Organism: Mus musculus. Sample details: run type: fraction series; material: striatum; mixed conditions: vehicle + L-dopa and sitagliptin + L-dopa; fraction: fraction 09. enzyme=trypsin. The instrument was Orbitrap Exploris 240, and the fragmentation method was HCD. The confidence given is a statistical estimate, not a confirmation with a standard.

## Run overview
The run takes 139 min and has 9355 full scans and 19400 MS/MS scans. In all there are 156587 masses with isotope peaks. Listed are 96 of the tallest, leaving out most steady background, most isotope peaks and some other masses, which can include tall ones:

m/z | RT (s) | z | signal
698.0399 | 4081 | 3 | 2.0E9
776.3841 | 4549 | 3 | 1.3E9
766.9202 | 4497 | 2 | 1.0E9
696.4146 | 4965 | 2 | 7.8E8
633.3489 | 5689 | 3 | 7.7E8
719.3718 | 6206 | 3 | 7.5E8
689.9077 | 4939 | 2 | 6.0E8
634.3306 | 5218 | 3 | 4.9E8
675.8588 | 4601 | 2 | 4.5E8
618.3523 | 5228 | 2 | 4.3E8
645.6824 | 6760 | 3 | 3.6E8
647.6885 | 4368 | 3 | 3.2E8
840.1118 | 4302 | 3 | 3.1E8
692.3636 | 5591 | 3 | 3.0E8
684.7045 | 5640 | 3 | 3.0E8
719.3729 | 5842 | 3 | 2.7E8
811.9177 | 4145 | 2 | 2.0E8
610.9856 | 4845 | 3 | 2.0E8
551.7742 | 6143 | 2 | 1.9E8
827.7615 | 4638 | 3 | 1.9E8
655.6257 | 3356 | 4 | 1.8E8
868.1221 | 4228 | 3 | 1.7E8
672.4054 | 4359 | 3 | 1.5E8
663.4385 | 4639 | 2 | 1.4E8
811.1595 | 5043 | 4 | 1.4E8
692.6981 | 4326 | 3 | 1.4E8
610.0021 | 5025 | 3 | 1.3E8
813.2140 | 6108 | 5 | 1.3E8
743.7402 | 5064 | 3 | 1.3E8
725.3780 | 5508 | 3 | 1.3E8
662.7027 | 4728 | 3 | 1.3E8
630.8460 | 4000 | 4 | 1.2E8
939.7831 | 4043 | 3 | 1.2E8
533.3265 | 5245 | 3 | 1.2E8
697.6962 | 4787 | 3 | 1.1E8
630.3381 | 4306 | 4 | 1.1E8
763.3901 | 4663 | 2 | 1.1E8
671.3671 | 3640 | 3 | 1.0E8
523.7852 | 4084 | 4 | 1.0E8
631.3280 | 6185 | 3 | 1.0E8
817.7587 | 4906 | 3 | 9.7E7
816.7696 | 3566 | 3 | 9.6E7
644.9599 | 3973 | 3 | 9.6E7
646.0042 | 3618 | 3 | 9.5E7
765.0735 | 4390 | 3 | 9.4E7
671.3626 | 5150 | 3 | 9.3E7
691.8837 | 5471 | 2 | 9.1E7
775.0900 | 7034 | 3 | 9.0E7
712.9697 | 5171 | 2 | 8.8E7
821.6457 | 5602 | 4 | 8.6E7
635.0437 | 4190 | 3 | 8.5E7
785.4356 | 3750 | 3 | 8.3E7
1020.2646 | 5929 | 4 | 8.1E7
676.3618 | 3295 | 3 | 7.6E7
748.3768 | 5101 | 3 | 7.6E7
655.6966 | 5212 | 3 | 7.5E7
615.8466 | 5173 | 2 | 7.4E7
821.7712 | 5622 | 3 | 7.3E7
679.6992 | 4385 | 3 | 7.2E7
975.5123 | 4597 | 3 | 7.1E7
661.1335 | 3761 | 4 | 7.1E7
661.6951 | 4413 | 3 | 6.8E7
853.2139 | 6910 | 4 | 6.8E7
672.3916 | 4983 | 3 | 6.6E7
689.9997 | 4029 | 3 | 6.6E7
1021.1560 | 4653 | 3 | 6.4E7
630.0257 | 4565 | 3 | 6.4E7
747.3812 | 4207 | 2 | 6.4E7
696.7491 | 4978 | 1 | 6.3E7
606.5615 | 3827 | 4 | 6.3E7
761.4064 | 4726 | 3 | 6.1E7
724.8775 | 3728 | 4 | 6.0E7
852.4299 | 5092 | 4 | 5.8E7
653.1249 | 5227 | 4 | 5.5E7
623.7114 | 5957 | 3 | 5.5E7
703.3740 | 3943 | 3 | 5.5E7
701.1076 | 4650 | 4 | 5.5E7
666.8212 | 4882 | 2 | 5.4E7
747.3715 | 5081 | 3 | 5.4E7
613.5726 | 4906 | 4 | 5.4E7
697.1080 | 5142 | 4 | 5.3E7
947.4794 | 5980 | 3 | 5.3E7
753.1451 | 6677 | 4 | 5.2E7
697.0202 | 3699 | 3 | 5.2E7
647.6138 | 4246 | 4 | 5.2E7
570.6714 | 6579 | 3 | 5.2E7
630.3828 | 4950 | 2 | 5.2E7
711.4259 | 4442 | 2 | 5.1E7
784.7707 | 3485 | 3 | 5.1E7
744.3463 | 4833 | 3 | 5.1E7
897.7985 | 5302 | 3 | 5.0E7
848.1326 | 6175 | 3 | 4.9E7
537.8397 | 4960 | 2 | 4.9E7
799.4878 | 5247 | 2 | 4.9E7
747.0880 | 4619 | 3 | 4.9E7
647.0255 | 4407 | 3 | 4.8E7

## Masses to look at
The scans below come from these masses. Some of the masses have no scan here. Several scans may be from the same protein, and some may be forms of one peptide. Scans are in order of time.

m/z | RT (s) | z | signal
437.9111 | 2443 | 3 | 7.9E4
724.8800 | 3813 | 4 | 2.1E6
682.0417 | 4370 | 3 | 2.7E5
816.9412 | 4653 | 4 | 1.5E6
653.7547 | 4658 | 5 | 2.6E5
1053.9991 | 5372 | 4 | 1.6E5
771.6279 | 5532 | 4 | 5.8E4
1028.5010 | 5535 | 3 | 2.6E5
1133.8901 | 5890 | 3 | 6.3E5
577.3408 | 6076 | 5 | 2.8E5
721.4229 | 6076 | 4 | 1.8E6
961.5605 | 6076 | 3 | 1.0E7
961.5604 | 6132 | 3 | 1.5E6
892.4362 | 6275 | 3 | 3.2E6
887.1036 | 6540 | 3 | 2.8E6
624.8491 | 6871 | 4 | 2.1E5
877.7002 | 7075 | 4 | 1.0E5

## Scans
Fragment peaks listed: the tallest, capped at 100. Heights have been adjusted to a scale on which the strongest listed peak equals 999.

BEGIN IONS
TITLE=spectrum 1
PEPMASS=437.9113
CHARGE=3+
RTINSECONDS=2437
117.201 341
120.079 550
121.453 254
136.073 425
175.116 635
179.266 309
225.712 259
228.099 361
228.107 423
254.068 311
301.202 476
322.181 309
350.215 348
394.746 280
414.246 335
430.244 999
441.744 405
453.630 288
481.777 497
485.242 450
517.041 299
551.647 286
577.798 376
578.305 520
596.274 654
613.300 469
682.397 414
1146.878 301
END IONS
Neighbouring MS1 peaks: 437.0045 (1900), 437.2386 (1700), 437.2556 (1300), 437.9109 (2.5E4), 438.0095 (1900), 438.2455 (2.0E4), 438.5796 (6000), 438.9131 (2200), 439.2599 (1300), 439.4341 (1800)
Possible identities:
- [TMT6plex]-AELRQYFR	very high
Annotated peaks: immonium F (120.079), immonium Y (136.073), y1+ (175.116), b1+ (301.202), y2+ (322.181), b4++ (350.215), b5++ (414.246), b2+ (430.244), y6++ (441.744), y3+ (485.242), y4-NH3+ (596.274), y4+ (613.300), b4-NH3+ (682.397)

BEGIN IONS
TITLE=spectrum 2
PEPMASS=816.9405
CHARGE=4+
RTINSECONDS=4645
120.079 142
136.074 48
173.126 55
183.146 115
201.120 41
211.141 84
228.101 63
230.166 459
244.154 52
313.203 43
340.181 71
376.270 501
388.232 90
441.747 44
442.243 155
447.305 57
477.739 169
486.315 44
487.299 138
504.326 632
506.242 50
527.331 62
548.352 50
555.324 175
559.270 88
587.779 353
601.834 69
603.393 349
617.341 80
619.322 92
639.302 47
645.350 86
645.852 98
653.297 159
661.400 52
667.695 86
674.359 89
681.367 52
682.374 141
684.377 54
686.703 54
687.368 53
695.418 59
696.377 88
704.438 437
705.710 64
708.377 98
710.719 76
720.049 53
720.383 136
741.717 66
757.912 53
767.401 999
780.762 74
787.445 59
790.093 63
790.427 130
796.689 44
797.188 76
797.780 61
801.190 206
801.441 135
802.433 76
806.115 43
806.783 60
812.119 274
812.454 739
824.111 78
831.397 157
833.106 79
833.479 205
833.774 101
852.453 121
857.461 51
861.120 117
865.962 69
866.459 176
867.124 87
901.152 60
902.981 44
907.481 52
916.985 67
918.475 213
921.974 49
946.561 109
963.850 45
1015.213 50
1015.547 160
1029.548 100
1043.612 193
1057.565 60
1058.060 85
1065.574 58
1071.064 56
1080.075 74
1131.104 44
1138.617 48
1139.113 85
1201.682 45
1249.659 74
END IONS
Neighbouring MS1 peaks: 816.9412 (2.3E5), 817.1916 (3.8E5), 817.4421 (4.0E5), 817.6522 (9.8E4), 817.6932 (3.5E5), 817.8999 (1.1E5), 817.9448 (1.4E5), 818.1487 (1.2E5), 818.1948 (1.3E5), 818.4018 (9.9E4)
Possible identities:
- [TMT6plex]-M[Oxidation]ELPDYRQWK[TMT6plex]IEGTPLETVQK[TMT6plex]	very high
Annotated peaks: immonium Y (136.074), cleaved tag (230.166), y2-NH3++ (244.154), internal-ELP (340.181), y1+ (376.270), b2-CH4SO+ (442.243), y2-H2O+ (486.315), y2-NH3+ (487.299), y2+ (504.326), b2+ (506.242), b3-CH4SO+ (555.324), y3+ (603.393), b3+ (619.322), y4+ (704.438), b5-CH4SO+ (767.401), y16+++ (812.119), y16+++ iso1 (812.454), b5+ (831.397), y5+ (833.479), y6+ (946.561), y7+ (1043.612), y9+ (1201.682)

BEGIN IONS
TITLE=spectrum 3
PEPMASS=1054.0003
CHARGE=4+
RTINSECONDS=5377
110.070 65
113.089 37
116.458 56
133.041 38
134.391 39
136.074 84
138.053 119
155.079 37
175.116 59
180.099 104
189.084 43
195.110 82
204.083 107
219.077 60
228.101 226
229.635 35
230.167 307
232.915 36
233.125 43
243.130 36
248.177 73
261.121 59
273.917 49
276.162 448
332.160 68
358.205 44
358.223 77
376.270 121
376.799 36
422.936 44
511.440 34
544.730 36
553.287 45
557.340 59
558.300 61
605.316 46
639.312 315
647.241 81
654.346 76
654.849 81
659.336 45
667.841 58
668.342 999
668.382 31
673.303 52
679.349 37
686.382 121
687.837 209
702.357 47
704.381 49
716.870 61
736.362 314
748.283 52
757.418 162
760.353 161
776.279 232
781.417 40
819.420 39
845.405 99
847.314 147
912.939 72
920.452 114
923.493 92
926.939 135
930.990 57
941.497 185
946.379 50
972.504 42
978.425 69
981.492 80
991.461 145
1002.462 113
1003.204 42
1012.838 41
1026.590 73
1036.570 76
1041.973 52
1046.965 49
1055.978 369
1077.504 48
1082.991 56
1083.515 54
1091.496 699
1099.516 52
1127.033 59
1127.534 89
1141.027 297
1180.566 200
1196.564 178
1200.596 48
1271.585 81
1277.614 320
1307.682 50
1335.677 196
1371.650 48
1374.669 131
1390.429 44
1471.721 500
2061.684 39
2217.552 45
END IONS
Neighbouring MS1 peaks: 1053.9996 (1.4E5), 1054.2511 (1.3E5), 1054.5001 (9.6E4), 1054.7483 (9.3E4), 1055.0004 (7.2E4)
Possible identities:
- [TMT6plex]-QAESDMSK[TMT6plex]PPC[Carbamidomethyl]YEEAVLM[Oxidation]AEPPPPYSEVLTDTR isolated at M+1	very high
Annotated peaks: immonium C(cam) (133.041), immonium Y (136.074), y1+ (175.116), internal-PP (195.110), internal-MS (219.077), cleaved tag (230.167), internal-LM[Oxidation] (261.121), y2+ (276.162), internal-LM[Oxidation]A (332.160), b1+ (358.223), b3+ (558.300), y5+ (605.316), y11++ (639.312), internal-PPC[Carbamidomethyl]YE (647.241), b8-H2O++ (659.336), b8++ (668.342), y12++ (687.837), y6+ (704.381), b9++ (716.870), y13++ (736.362), b5+ (760.353), internal-PPC[Carbamidomethyl]YEE (776.279), b11++ (845.405), y8+ (920.452), b12++ (926.939), b7+ (978.425), b13++ (991.461), b14-H2O++ (1046.965), b14++ (1055.978), b15-NH3++ (1082.991), y9+ (1083.515), b15++ (1091.496), b16++ (1141.027), y10+ (1180.566), y11+ (1277.614), a8+ (1307.682), b8+ (1335.677), y12+ (1374.669), y13+ (1471.721)

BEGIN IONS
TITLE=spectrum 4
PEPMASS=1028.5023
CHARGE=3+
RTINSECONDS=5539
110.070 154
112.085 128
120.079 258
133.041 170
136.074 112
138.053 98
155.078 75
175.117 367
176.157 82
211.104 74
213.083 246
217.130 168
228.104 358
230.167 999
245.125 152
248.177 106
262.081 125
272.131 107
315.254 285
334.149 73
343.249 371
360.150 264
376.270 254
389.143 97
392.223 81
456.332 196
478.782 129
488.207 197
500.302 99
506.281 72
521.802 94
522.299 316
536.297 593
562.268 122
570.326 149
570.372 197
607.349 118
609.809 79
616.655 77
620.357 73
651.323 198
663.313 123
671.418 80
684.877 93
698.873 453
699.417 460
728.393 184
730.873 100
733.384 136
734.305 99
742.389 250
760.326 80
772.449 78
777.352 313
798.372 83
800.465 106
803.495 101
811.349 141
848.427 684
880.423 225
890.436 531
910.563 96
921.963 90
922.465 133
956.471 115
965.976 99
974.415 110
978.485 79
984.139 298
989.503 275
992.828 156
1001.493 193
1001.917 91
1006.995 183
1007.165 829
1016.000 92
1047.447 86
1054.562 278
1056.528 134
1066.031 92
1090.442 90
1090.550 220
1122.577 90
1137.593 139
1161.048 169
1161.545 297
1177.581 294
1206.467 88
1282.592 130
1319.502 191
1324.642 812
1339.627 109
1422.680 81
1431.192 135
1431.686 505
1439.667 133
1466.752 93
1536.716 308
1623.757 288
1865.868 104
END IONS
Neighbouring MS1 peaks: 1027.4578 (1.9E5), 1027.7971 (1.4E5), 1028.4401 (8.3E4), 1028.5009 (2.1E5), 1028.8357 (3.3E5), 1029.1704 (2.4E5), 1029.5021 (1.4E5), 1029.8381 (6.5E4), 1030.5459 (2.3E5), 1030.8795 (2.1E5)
Possible identities:
- [TMT6plex]-LLNETRDM[Oxidation]LESPDFSTVLNTC[Carbamidomethyl]LNR	very high
Annotated peaks: immonium R-NH3 (112.085), immonium F (120.079), immonium C(cam) (133.041), y1+ (175.117), cleaved tag (230.167), y2-NH3+ (272.131), a1+ (315.254), b1+ (343.249), internal-PDF (360.150), b2+ (456.332), b6++ (478.782), b7++ (536.297), y4+ (562.268), b3+ (570.372), b8++ (609.809), y5+ (663.313), a4+ (671.418), b4+ (699.417), b10++ (730.873), y6-NH3+ (760.326), y6+ (777.352), b5+ (800.465), b13++ (880.423), y7+ (890.436), y8+ (989.503), precursor-CH4SO+++ (1007.165), b7-NH3+ (1054.562), y9+ (1090.550), y10+ (1177.581), y11+ (1324.642), y12+ (1439.667), y13+ (1536.716), y14+ (1623.757), y16+ (1865.868)

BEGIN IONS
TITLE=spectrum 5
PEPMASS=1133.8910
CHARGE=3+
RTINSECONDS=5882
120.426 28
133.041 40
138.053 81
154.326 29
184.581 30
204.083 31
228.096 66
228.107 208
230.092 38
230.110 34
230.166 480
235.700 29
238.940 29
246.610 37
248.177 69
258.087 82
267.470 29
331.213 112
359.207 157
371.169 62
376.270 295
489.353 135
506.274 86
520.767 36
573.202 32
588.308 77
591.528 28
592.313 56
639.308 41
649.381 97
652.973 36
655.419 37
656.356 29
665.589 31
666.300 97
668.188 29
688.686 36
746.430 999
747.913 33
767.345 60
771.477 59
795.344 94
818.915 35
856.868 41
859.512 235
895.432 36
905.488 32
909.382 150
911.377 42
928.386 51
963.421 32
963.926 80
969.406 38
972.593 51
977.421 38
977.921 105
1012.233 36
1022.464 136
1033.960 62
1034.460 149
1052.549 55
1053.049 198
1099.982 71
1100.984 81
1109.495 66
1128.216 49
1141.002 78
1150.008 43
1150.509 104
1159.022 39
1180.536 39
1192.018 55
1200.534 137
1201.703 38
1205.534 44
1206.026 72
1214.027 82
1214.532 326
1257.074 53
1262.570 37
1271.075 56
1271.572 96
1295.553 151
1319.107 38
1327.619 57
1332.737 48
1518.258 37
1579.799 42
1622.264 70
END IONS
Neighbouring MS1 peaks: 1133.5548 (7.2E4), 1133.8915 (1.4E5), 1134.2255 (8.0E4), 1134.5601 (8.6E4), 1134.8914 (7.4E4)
Possible identities:
- [TMT6plex]-EFC[Carbamidomethyl]ENLSADC[Carbamidomethyl]REN[Deamidated]VIMTQILPC[Carbamidomethyl]IK[TMT6plex]	low
- [TMT6plex]-EFC[Carbamidomethyl]ENLSADC[Carbamidomethyl]RENVIMTQILPC[Carbamidomethyl]IK[TMT6plex] isolated at M+1	very low
Annotated peaks (top candidate): immonium C(cam) (133.041), internal-PC[Carbamidomethyl]-CO (230.092), internal-TQ (230.110), cleaved tag (230.166), internal-PC[Carbamidomethyl] (258.087), a1+ (331.213), b1+ (359.207), internal-LPC[Carbamidomethyl] (371.169), y1+ (376.270), y2+ (489.353), b2+ (506.274), y3+ (649.381), b3+ (666.300), y4+ (746.430), a4+ (767.345), b4+ (795.344), y5+ (859.512), b5+ (909.382), b13++ (928.386), b14-NH3++ (969.406), y6+ (972.593), b14++ (977.921), b6+ (1022.464), b15++ (1034.460), y15++ (1053.049), b16++ (1099.982), b7+ (1109.495), precursor-NH3+++ (1128.216), b17++ (1150.509), b8+ (1180.536), y8+ (1201.703), b18-H2O++ (1205.534), b18-NH3++ (1206.026), b18++ (1214.532), b19-NH3++ (1262.570), b19++ (1271.075), b19++ iso1 (1271.572), b9+ (1295.553), b20-NH3++ (1319.107), b20++ (1327.619), y9+ (1332.737)

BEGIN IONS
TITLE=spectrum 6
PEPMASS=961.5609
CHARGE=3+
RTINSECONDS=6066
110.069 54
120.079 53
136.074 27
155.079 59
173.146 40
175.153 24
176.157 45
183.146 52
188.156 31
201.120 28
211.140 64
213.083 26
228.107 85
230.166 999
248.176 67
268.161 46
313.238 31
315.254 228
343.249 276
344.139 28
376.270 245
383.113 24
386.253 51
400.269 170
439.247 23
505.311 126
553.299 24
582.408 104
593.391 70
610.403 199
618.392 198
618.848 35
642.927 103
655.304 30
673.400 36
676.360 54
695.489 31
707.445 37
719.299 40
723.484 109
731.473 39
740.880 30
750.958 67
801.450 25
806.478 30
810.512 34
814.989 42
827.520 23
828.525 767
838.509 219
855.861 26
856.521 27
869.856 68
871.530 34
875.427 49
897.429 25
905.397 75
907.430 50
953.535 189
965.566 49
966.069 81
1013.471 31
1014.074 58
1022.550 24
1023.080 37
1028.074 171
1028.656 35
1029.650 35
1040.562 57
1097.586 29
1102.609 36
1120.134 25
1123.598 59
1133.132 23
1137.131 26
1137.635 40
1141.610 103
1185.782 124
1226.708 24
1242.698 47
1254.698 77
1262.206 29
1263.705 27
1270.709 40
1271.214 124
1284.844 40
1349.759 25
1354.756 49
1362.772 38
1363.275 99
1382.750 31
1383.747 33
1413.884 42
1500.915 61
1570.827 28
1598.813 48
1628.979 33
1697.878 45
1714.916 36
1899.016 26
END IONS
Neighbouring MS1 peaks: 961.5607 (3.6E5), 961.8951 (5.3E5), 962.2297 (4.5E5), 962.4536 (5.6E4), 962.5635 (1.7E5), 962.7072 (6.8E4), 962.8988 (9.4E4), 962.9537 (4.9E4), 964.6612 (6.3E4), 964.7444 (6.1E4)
Possible identities:
- [TMT6plex]-IGPILDN[Deamidated]STLQSEVK[TMT6plex]PILEK[TMT6plex]	very high
Annotated peaks: internal-GP (155.079), internal-PI-CO (183.146), internal-PI (211.140), cleaved tag (230.166), internal-GPI (268.161), a1+ (315.254), b1+ (343.249), internal-LDN[Deamidated] (344.139), y1+ (376.270), b2+ (400.269), internal-PILD (439.247), y2+ (505.311), a4+ (582.408), y6++ (593.391), b4+ (610.403), y3+ (618.392), y7++ (642.927), internal-SEVK[TMT6plex] (673.400), a5+ (695.489), y8++ (707.445), b5+ (723.484), y4+ (731.473), y9++ (750.958), y10-NH3++ (806.478), y5-H2O+ (810.512), y10++ (814.989), y5+ (828.525), b6+ (838.509), y11++ (871.530), b7+ (953.535), y13++ (965.566), y13++ iso1 (966.069), y14-H2O++ (1014.074), b8-H2O+ (1022.550), y14++ (1023.080), b15++ (1028.074), b8+ (1040.562), b9-H2O+ (1123.598), b17++ (1133.132), y16++ (1137.131), y16++ iso1 (1137.635), b9+ (1141.610), y6+ (1185.782), b10+ (1254.698), y19-NH3++ (1262.206), y19++ (1270.709), y7+ (1284.844), a11+ (1354.756), b11+ (1382.750), b11+ iso1 (1383.747), y8+ (1413.884), y9+ (1500.915), a13+ (1570.827), b13+ (1598.813), y10+ (1628.979), b14+ (1697.878)

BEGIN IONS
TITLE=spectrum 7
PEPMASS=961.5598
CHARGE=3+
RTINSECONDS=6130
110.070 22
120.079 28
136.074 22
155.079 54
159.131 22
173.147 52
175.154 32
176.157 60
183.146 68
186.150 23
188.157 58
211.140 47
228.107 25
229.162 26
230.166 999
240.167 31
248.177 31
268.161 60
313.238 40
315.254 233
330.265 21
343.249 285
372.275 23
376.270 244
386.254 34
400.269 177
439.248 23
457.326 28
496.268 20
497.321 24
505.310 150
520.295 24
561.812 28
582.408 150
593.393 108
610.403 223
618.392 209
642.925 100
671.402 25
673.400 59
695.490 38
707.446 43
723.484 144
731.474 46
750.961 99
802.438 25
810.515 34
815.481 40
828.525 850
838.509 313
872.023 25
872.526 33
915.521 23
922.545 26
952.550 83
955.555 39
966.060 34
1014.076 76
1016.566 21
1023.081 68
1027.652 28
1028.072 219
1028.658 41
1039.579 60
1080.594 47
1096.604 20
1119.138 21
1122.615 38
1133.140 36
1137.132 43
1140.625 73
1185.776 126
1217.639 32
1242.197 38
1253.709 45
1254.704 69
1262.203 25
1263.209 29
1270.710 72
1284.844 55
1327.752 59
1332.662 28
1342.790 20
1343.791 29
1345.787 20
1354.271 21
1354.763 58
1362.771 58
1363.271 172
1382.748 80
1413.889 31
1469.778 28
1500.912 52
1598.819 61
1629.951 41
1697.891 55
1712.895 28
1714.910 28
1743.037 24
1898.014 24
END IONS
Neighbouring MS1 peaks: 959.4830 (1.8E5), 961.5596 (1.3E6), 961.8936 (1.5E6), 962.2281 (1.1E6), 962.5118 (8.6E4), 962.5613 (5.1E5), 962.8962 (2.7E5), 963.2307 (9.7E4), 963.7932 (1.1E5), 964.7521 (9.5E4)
Same precursor as scan 6. A modification may sit on another residue here, which would move the fragments between the two sites. Shared peaks include scan 6's y7++, y8+, y8++, y9+, y9++, y14++, y16++ and y19++.
Possible identities:
- [TMT6plex]-IGPILDNSTLQ[Deamidated]SEVK[TMT6plex]PILEK[TMT6plex]	very high
Annotated peaks: internal-GP (155.079), internal-PI-CO (183.146), internal-PI (211.140), cleaved tag (230.166), internal-GPI (268.161), a1+ (315.254), b1+ (343.249), a2+ (372.275), y1+ (376.270), b2+ (400.269), internal-PILD (439.248), internal-VK[TMT6plex] (457.326), b3+ (497.321), y2+ (505.310), a4+ (582.408), y6++ (593.393), b4+ (610.403), y3+ (618.392), y7++ (642.925), internal-SEVK[TMT6plex] (673.400), a5+ (695.490), y8++ (707.446), b5+ (723.484), y4+ (731.474), y9++ (750.961), y5-H2O+ (810.515), y10++ (815.481), y5+ (828.525), b6+ (838.509), y11++ (872.023), y11++ iso1 (872.526), y12++ (922.545), b7+ (952.550), precursor-H2O+++ (955.555), y13++ (966.060), y14-H2O++ (1014.076), y14++ (1023.081), b15++ (1028.072), b8+ (1039.579), y15++ (1080.594), b9-H2O+ (1122.615), b17++ (1133.140), y16++ (1137.132), b9+ (1140.625), y6+ (1185.776), y18++ (1242.197), b10+ (1253.709), b10+ iso1 (1254.704), y19-NH3++ (1262.203), y19++ (1270.710), y7+ (1284.844), a11+ (1354.763), b11+ (1382.748), y8+ (1413.889), b12+ (1469.778), y9+ (1500.912), b13+ (1598.819), y10+ (1629.951), b14+ (1697.891), y11+ (1743.037)

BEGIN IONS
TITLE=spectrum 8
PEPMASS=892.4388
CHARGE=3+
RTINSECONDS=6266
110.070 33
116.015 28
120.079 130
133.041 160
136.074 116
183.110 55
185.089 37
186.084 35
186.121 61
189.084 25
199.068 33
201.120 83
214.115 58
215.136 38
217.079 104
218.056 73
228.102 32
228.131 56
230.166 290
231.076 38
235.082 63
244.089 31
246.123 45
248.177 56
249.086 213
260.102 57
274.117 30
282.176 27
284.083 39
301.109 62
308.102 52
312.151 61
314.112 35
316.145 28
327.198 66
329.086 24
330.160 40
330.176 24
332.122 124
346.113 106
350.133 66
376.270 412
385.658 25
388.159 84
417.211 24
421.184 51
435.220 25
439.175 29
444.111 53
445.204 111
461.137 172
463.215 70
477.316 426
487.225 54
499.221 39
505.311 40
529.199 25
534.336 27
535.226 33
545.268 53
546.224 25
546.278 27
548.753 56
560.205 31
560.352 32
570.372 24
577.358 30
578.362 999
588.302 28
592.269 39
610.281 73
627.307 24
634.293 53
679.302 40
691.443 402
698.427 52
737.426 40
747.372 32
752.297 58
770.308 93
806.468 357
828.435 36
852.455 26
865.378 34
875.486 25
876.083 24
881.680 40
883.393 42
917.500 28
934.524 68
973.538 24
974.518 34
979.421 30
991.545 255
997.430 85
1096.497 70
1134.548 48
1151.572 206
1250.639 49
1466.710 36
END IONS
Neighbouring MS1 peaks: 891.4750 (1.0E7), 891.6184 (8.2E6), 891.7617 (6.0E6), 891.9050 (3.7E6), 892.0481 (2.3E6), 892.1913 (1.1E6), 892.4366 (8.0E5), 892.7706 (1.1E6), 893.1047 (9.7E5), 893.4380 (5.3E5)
Possible identities:
- M[Oxidation]TTLFC[Carbamidomethyl]INVLSEVC[Carbamidomethyl]GQDITTK[TMT6plex]	very high
Annotated peaks: immonium F (120.079), immonium C(cam) (133.041), internal-LS-H2O (183.110), b2-CH4SO+ (185.089), internal-GQ (186.084), internal-NV-CO (186.121), internal-SE-CO (189.084), internal-SE-H2O (199.068), internal-LS (201.120), internal-NV (214.115), internal-TL (215.136), internal-SE (217.079), internal-C[Carbamidomethyl]G (218.056), internal-IN (228.131), cleaved tag (230.166), b2-H2O+ (231.076), internal-QD (244.089), internal-C[Carbamidomethyl]I-CO (246.123), b2+ (249.086), internal-VC[Carbamidomethyl] (260.102), internal-C[Carbamidomethyl]I (274.117), internal-GQD (301.109), internal-FC[Carbamidomethyl] (308.102), internal-LSE-H2O (312.151), internal-SEV (316.145), internal-INV (327.198), internal-LSE (330.160), b3-H2O+ (332.122), internal-C[Carbamidomethyl]GQ (346.113), b3+ (350.133), y1+ (376.270), internal-C[Carbamidomethyl]IN (388.159), internal-LFC[Carbamidomethyl] (421.184), a4+ (435.220), b4-H2O+ (445.204), internal-C[Carbamidomethyl]GQD (461.137), b4+ (463.215), y2+ (477.316), internal-C[Carbamidomethyl]INV (487.225), internal-FC[Carbamidomethyl]IN (535.226), y3-H2O+ (560.352), y3+ (578.362), b5-H2O+ (592.269), b5+ (610.281), y4+ (691.443), b6-H2O+ (752.297), b6+ (770.308), y5+ (806.468), b7-H2O+ (865.378), b7+ (883.393), y6-NH3+ (917.500), y6+ (934.524), y7-H2O+ (973.538), y7-NH3+ (974.518), b8-H2O+ (979.421), y7+ (991.545), b8+ (997.430), b9+ (1096.497), y8-NH3+ (1134.548), y8+ (1151.572), y9+ (1250.639), y11+ (1466.710)

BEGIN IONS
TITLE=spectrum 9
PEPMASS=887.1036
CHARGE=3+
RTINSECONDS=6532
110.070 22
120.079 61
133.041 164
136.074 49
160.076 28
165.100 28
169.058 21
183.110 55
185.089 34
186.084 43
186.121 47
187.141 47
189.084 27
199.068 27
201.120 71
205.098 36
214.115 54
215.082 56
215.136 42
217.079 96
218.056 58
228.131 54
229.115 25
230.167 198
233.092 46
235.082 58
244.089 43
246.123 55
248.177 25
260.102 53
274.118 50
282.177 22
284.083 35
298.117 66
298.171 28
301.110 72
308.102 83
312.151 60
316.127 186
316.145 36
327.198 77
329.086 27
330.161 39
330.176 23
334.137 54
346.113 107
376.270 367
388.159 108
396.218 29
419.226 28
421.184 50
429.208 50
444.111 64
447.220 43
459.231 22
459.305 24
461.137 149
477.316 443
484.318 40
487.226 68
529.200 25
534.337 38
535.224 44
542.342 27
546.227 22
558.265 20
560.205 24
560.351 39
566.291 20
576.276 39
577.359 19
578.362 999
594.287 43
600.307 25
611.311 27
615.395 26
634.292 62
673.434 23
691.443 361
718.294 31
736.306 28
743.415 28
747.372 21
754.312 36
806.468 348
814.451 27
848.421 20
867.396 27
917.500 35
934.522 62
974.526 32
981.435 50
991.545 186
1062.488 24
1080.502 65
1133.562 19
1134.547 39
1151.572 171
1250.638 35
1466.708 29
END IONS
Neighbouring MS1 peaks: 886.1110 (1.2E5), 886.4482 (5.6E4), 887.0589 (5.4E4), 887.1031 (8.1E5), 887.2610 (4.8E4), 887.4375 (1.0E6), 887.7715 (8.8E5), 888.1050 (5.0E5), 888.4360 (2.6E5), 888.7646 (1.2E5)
Against scan 8, this peptide measures about 16.01 Da lighter. Recurring here: scan 8's y3+, y4+, y5+, y6+, y7+, y8+, y9+ and y11+. Moved by the same mass: that scan's b4+ to 447.220, b5+ to 594.287, b6+ to 754.312, b7+ to 867.396, b8+ to 981.435.
Possible identities:
- MTTLFC[Carbamidomethyl]INVLSEVC[Carbamidomethyl]GQDITTK[TMT6plex]	very high
Annotated peaks: immonium F (120.079), immonium C(cam) (133.041), internal-LS-H2O (183.110), internal-GQ (186.084), internal-NV-CO (186.121), internal-TL-CO (187.141), internal-SE-CO (189.084), internal-SE-H2O (199.068), internal-LS (201.120), a2+ (205.098), internal-NV (214.115), b2-H2O+ (215.082), internal-TL (215.136), internal-SE (217.079), internal-C[Carbamidomethyl]G (218.056), internal-IN (228.131), internal-EV (229.115), cleaved tag (230.167), b2+ (233.092), internal-QD (244.089), internal-C[Carbamidomethyl]I-CO (246.123), internal-VC[Carbamidomethyl] (260.102), internal-C[Carbamidomethyl]I (274.118), internal-GQD (301.110), internal-FC[Carbamidomethyl] (308.102), internal-LSE-H2O (312.151), b3-H2O+ (316.127), internal-SEV (316.145), internal-INV (327.198), internal-LSE (330.161), b3+ (334.137), internal-C[Carbamidomethyl]GQ (346.113), y1+ (376.270), internal-C[Carbamidomethyl]IN (388.159), a4+ (419.226), internal-LFC[Carbamidomethyl] (421.184), b4-H2O+ (429.208), b4+ (447.220), y2-H2O+ (459.305), internal-C[Carbamidomethyl]GQD (461.137), y2+ (477.316), internal-C[Carbamidomethyl]INV (487.226), internal-FC[Carbamidomethyl]IN (535.224), y3-H2O+ (560.351), a5+ (566.291), b5-H2O+ (576.276), y3+ (578.362), b5+ (594.287), y4-H2O+ (673.434), y4+ (691.443), b6-H2O+ (736.306), b6+ (754.312), y5+ (806.468), b7+ (867.396), y6-NH3+ (917.500), y6+ (934.522), y7-NH3+ (974.526), b8+ (981.435), y7+ (991.545), b9-H2O+ (1062.488), b9+ (1080.502), y8-H2O+ (1133.562), y8-NH3+ (1134.547), y8+ (1151.572), y9+ (1250.638), y11+ (1466.708)

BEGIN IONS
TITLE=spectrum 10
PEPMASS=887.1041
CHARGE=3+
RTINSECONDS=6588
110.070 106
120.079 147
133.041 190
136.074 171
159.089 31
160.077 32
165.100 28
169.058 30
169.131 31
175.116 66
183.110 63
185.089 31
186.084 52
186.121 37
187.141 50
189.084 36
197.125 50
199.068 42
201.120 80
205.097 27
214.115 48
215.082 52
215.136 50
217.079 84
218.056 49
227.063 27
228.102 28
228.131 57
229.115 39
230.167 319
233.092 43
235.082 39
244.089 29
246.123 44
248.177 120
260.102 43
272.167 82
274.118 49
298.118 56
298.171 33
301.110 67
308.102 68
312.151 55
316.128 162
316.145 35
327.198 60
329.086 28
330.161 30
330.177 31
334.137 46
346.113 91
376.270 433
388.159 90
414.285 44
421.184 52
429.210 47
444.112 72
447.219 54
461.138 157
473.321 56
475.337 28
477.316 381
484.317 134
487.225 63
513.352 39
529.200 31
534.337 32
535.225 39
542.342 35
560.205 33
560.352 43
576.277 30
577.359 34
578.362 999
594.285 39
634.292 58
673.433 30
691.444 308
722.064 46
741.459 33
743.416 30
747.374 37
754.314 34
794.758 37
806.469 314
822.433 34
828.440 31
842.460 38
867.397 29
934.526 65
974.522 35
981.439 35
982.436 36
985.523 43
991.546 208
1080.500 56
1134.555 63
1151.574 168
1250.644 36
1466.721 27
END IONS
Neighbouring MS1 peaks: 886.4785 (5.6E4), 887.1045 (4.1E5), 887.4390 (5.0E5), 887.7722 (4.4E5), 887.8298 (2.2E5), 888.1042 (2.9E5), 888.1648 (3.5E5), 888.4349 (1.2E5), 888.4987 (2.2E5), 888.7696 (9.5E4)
Same precursor as scan 9. The peaks in common include scan 9's y3+, y4+, y5+, y6+, y7+, y8+, y9+ and y11+.
Possible identities:
- MTTLFC[Carbamidomethyl]INVLSEVC[Carbamidomethyl]GQDITTK[TMT6plex]	very high
Annotated peaks: immonium F (120.079), immonium C(cam) (133.041), internal-LS-H2O (183.110), internal-GQ (186.084), internal-NV-CO (186.121), internal-TL-CO (187.141), internal-SE-CO (189.084), internal-TL-H2O (197.125), internal-SE-H2O (199.068), internal-LS (201.120), a2+ (205.097), internal-NV (214.115), b2-H2O+ (215.082), internal-TL (215.136), internal-SE (217.079), internal-C[Carbamidomethyl]G (218.056), internal-IN (228.131), internal-EV (229.115), cleaved tag (230.167), b2+ (233.092), internal-QD (244.089), internal-C[Carbamidomethyl]I-CO (246.123), internal-VC[Carbamidomethyl] (260.102), internal-C[Carbamidomethyl]I (274.118), internal-GQD (301.110), internal-FC[Carbamidomethyl] (308.102), internal-LSE-H2O (312.151), b3-H2O+ (316.128), internal-SEV (316.145), internal-INV (327.198), internal-LSE (330.161), b3+ (334.137), internal-C[Carbamidomethyl]GQ (346.113), y1+ (376.270), internal-C[Carbamidomethyl]IN (388.159), internal-LFC[Carbamidomethyl] (421.184), b4-H2O+ (429.210), b4+ (447.219), internal-C[Carbamidomethyl]GQD (461.138), y2+ (477.316), internal-C[Carbamidomethyl]INV (487.225), internal-FC[Carbamidomethyl]IN (535.225), y3-H2O+ (560.352), b5-H2O+ (576.277), y3+ (578.362), b5+ (594.285), y4-H2O+ (673.433), y4+ (691.444), b6+ (754.314), y5+ (806.469), b7+ (867.397), y6+ (934.526), y7-NH3+ (974.522), b8+ (981.439), b8+ iso1 (982.436), y7+ (991.546), b9+ (1080.500), y8-NH3+ (1134.555), y8+ (1151.574), y9+ (1250.644), y11+ (1466.721)

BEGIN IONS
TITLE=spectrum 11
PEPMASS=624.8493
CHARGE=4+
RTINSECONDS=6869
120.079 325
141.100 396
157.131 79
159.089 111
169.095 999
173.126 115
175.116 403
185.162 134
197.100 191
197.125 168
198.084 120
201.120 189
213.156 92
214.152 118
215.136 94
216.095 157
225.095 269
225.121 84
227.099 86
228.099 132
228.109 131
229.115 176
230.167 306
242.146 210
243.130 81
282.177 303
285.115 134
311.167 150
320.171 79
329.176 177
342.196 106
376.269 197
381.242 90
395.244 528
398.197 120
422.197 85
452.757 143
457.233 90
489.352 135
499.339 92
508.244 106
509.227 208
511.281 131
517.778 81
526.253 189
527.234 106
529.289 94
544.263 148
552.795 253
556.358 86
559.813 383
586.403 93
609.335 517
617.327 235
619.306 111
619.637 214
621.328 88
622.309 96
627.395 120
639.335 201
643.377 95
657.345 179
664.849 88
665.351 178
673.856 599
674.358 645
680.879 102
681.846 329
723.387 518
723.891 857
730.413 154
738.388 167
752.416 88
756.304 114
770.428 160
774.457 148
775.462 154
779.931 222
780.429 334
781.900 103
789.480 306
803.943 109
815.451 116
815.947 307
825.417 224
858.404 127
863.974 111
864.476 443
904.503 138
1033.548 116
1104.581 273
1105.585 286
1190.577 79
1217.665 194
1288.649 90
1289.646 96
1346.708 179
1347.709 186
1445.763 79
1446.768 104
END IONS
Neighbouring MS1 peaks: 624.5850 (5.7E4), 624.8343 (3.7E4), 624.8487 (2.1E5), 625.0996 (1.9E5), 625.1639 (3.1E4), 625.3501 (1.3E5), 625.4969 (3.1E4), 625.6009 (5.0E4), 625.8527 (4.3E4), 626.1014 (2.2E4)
Possible identities:
- QLSQSLLPAIVELAEDAK[TMT6plex]WR	very high
Annotated peaks: immonium W (159.089), y1+ (175.116), a2+ (214.152), b2-NH3+ (225.121), cleaved tag (230.167), b2+ (242.146), internal-LPA (282.177), b3-H2O+ (311.167), b3+ (329.176), internal-IVE (342.196), internal-PAIV (381.242), y4++ (395.244), y5++ (452.757), b4+ (457.233), b5-H2O+ (526.253), b5-NH3+ (527.234), b5+ (544.263), y7++ (552.795), y8++ (609.335), b6-H2O+ (639.335), b6+ (657.345), y9-H2O++ (664.849), y9++ (673.856), y9++ iso1 (674.358), y10++ (723.387), y10++ iso1 (723.891), y18+++ (752.416), b7+ (770.428), y11++ (779.931), y11++ iso1 (780.429), y4+ (789.480), y12++ (815.451), y13++ (863.974), y5+ (904.503), y6+ (1033.548), y7+ (1104.581), y7+ iso1 (1105.585), y8+ (1217.665), y9+ (1346.708), y9+ iso1 (1347.709), y10+ (1445.763), y10+ iso1 (1446.768)

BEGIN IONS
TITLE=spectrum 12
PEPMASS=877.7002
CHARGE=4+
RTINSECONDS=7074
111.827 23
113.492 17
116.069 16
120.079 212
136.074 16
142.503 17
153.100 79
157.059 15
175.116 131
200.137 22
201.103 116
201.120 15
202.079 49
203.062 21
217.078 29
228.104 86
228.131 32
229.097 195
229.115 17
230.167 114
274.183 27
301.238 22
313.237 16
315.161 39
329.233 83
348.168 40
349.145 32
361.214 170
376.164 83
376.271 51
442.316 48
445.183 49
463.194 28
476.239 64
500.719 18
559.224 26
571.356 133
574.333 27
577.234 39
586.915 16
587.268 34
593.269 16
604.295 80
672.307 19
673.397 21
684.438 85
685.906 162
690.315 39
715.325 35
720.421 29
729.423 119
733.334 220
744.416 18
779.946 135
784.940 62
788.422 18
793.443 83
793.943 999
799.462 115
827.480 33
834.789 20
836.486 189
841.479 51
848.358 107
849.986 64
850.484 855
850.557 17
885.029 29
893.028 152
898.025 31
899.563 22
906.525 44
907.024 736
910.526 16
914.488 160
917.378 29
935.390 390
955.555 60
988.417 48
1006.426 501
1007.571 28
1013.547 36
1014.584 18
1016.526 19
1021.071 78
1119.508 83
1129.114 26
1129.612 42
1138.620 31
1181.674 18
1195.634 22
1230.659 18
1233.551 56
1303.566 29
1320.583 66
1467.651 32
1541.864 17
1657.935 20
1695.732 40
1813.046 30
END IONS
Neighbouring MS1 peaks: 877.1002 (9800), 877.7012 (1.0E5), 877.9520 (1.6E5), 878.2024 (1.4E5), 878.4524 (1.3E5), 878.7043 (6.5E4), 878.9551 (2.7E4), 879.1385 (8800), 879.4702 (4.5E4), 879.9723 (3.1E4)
Possible identities:
- [TMT6plex]-VLELDN[Deamidated]VK[TMT6plex]SEIIPMFSNLASDEQDSVR	very high
Annotated peaks: immonium F (120.079), y1+ (175.116), internal-NL-CO (200.137), internal-PM-CO (201.103), internal-LD-CO (201.120), internal-SN (202.079), internal-SD (203.062), internal-SE (217.078), internal-NL (228.131), internal-PM (229.097), internal-LD (229.115), cleaved tag (230.167), y2+ (274.183), a1+ (301.238), internal-SNL (315.161), b1+ (329.233), internal-FSN (349.145), y3+ (361.214), internal-PMF (376.164), b2+ (442.316), internal-PMFS (463.194), y4+ (476.239), b3+ (571.356), internal-K[TMT6plex]SE (574.333), internal-PMFSN (577.234), y5-NH3+ (587.268), y5+ (604.295), internal-VK[TMT6plex]SE (673.397), b4+ (684.438), b8++ (685.906), internal-PMFSNL (690.315), y6-H2O+ (715.325), b9-H2O++ (720.421), b9++ (729.423), y6+ (733.334), b10-H2O++ (784.940), b10++ (793.943), b5+ (799.462), b11-H2O++ (841.479), y7+ (848.358), b11++ (850.484), b12-H2O++ (898.025), b12++ (907.024), b6+ (914.488), y8-H2O+ (917.378), y8+ (935.390), b13++ (955.555), y9-H2O+ (988.417), y9+ (1006.426), b7+ (1013.547), b14++ (1021.071), y10+ (1119.508), b16-H2O++ (1129.114), b16-NH3++ (1129.612), y11+ (1233.551), y12-NH3+ (1303.566), y12+ (1320.583), y13+ (1467.651), y15+ (1695.732), b12+ (1813.046)

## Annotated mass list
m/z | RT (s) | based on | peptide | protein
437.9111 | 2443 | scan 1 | [TMT6plex]-AELRQYFR | Ppp2r1a
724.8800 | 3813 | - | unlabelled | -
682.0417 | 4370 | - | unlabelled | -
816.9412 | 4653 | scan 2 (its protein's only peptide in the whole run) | [TMT6plex]-M[Oxidation]ELPDYRQWK[TMT6plex]IEGTPLETVQK[TMT6plex] | Ndufb3 (rests on one peptide)
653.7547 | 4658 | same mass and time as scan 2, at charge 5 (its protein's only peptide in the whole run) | [TMT6plex]-M[Oxidation]ELPDYRQWK[TMT6plex]IEGTPLETVQK[TMT6plex] | Ndufb3 (rests on one peptide)
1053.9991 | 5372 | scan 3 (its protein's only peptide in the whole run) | [TMT6plex]-QAESDMSK[TMT6plex]PPC[Carbamidomethyl]YEEAVLM[Oxidation]AEPPPPYSEVLTDTR isolated at M+1 | Prr7 (rests on one peptide)
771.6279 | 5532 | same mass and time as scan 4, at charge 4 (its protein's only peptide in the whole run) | [TMT6plex]-LLNETRDM[Oxidation]LESPDFSTVLNTC[Carbamidomethyl]LNR | Pex3 (rests on one peptide)
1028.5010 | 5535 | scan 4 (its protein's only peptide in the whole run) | [TMT6plex]-LLNETRDM[Oxidation]LESPDFSTVLNTC[Carbamidomethyl]LNR | Pex3 (rests on one peptide)
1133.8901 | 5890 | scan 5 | [TMT6plex]-EFC[Carbamidomethyl]ENLSADC[Carbamidomethyl]REN[Deamidated]VIMTQILPC[Carbamidomethyl]IK[TMT6plex] (uncertain) | Ppp2r1a
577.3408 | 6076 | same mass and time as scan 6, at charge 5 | [TMT6plex]-IGPILDN[Deamidated]STLQSEVK[TMT6plex]PILEK[TMT6plex] | Ppp2r1a
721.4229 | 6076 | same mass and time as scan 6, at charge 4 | [TMT6plex]-IGPILDN[Deamidated]STLQSEVK[TMT6plex]PILEK[TMT6plex] | Ppp2r1a
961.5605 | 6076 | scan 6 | [TMT6plex]-IGPILDN[Deamidated]STLQSEVK[TMT6plex]PILEK[TMT6plex] | Ppp2r1a
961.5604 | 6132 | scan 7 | [TMT6plex]-IGPILDNSTLQ[Deamidated]SEVK[TMT6plex]PILEK[TMT6plex] | Ppp2r1a
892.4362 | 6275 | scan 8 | M[Oxidation]TTLFC[Carbamidomethyl]INVLSEVC[Carbamidomethyl]GQDITTK[TMT6plex] | Ppp2r1a
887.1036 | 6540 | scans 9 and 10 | MTTLFC[Carbamidomethyl]INVLSEVC[Carbamidomethyl]GQDITTK[TMT6plex] | Ppp2r1a
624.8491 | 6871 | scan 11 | QLSQSLLPAIVELAEDAK[TMT6plex]WR | Ppp2r1a (or a close relative)
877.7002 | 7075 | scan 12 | [TMT6plex]-VLELDN[Deamidated]VK[TMT6plex]SEIIPMFSNLASDEQDSVR | Ppp2r1a

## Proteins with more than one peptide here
- Scans 1, 5, 6, 7, 8, 9, 10, 11 and 12: 6 peptides of Serine/threonine-protein phosphatase 2A 65 kDa regulatory subunit A alpha isoform (Ppp2r1a, Q76MZ3). These scans cover residues 164-171, 195-221, 308-331, 399-418, 499-519 and 547-566 of its 589 residues. 1 of the peptides could also come from a close relative.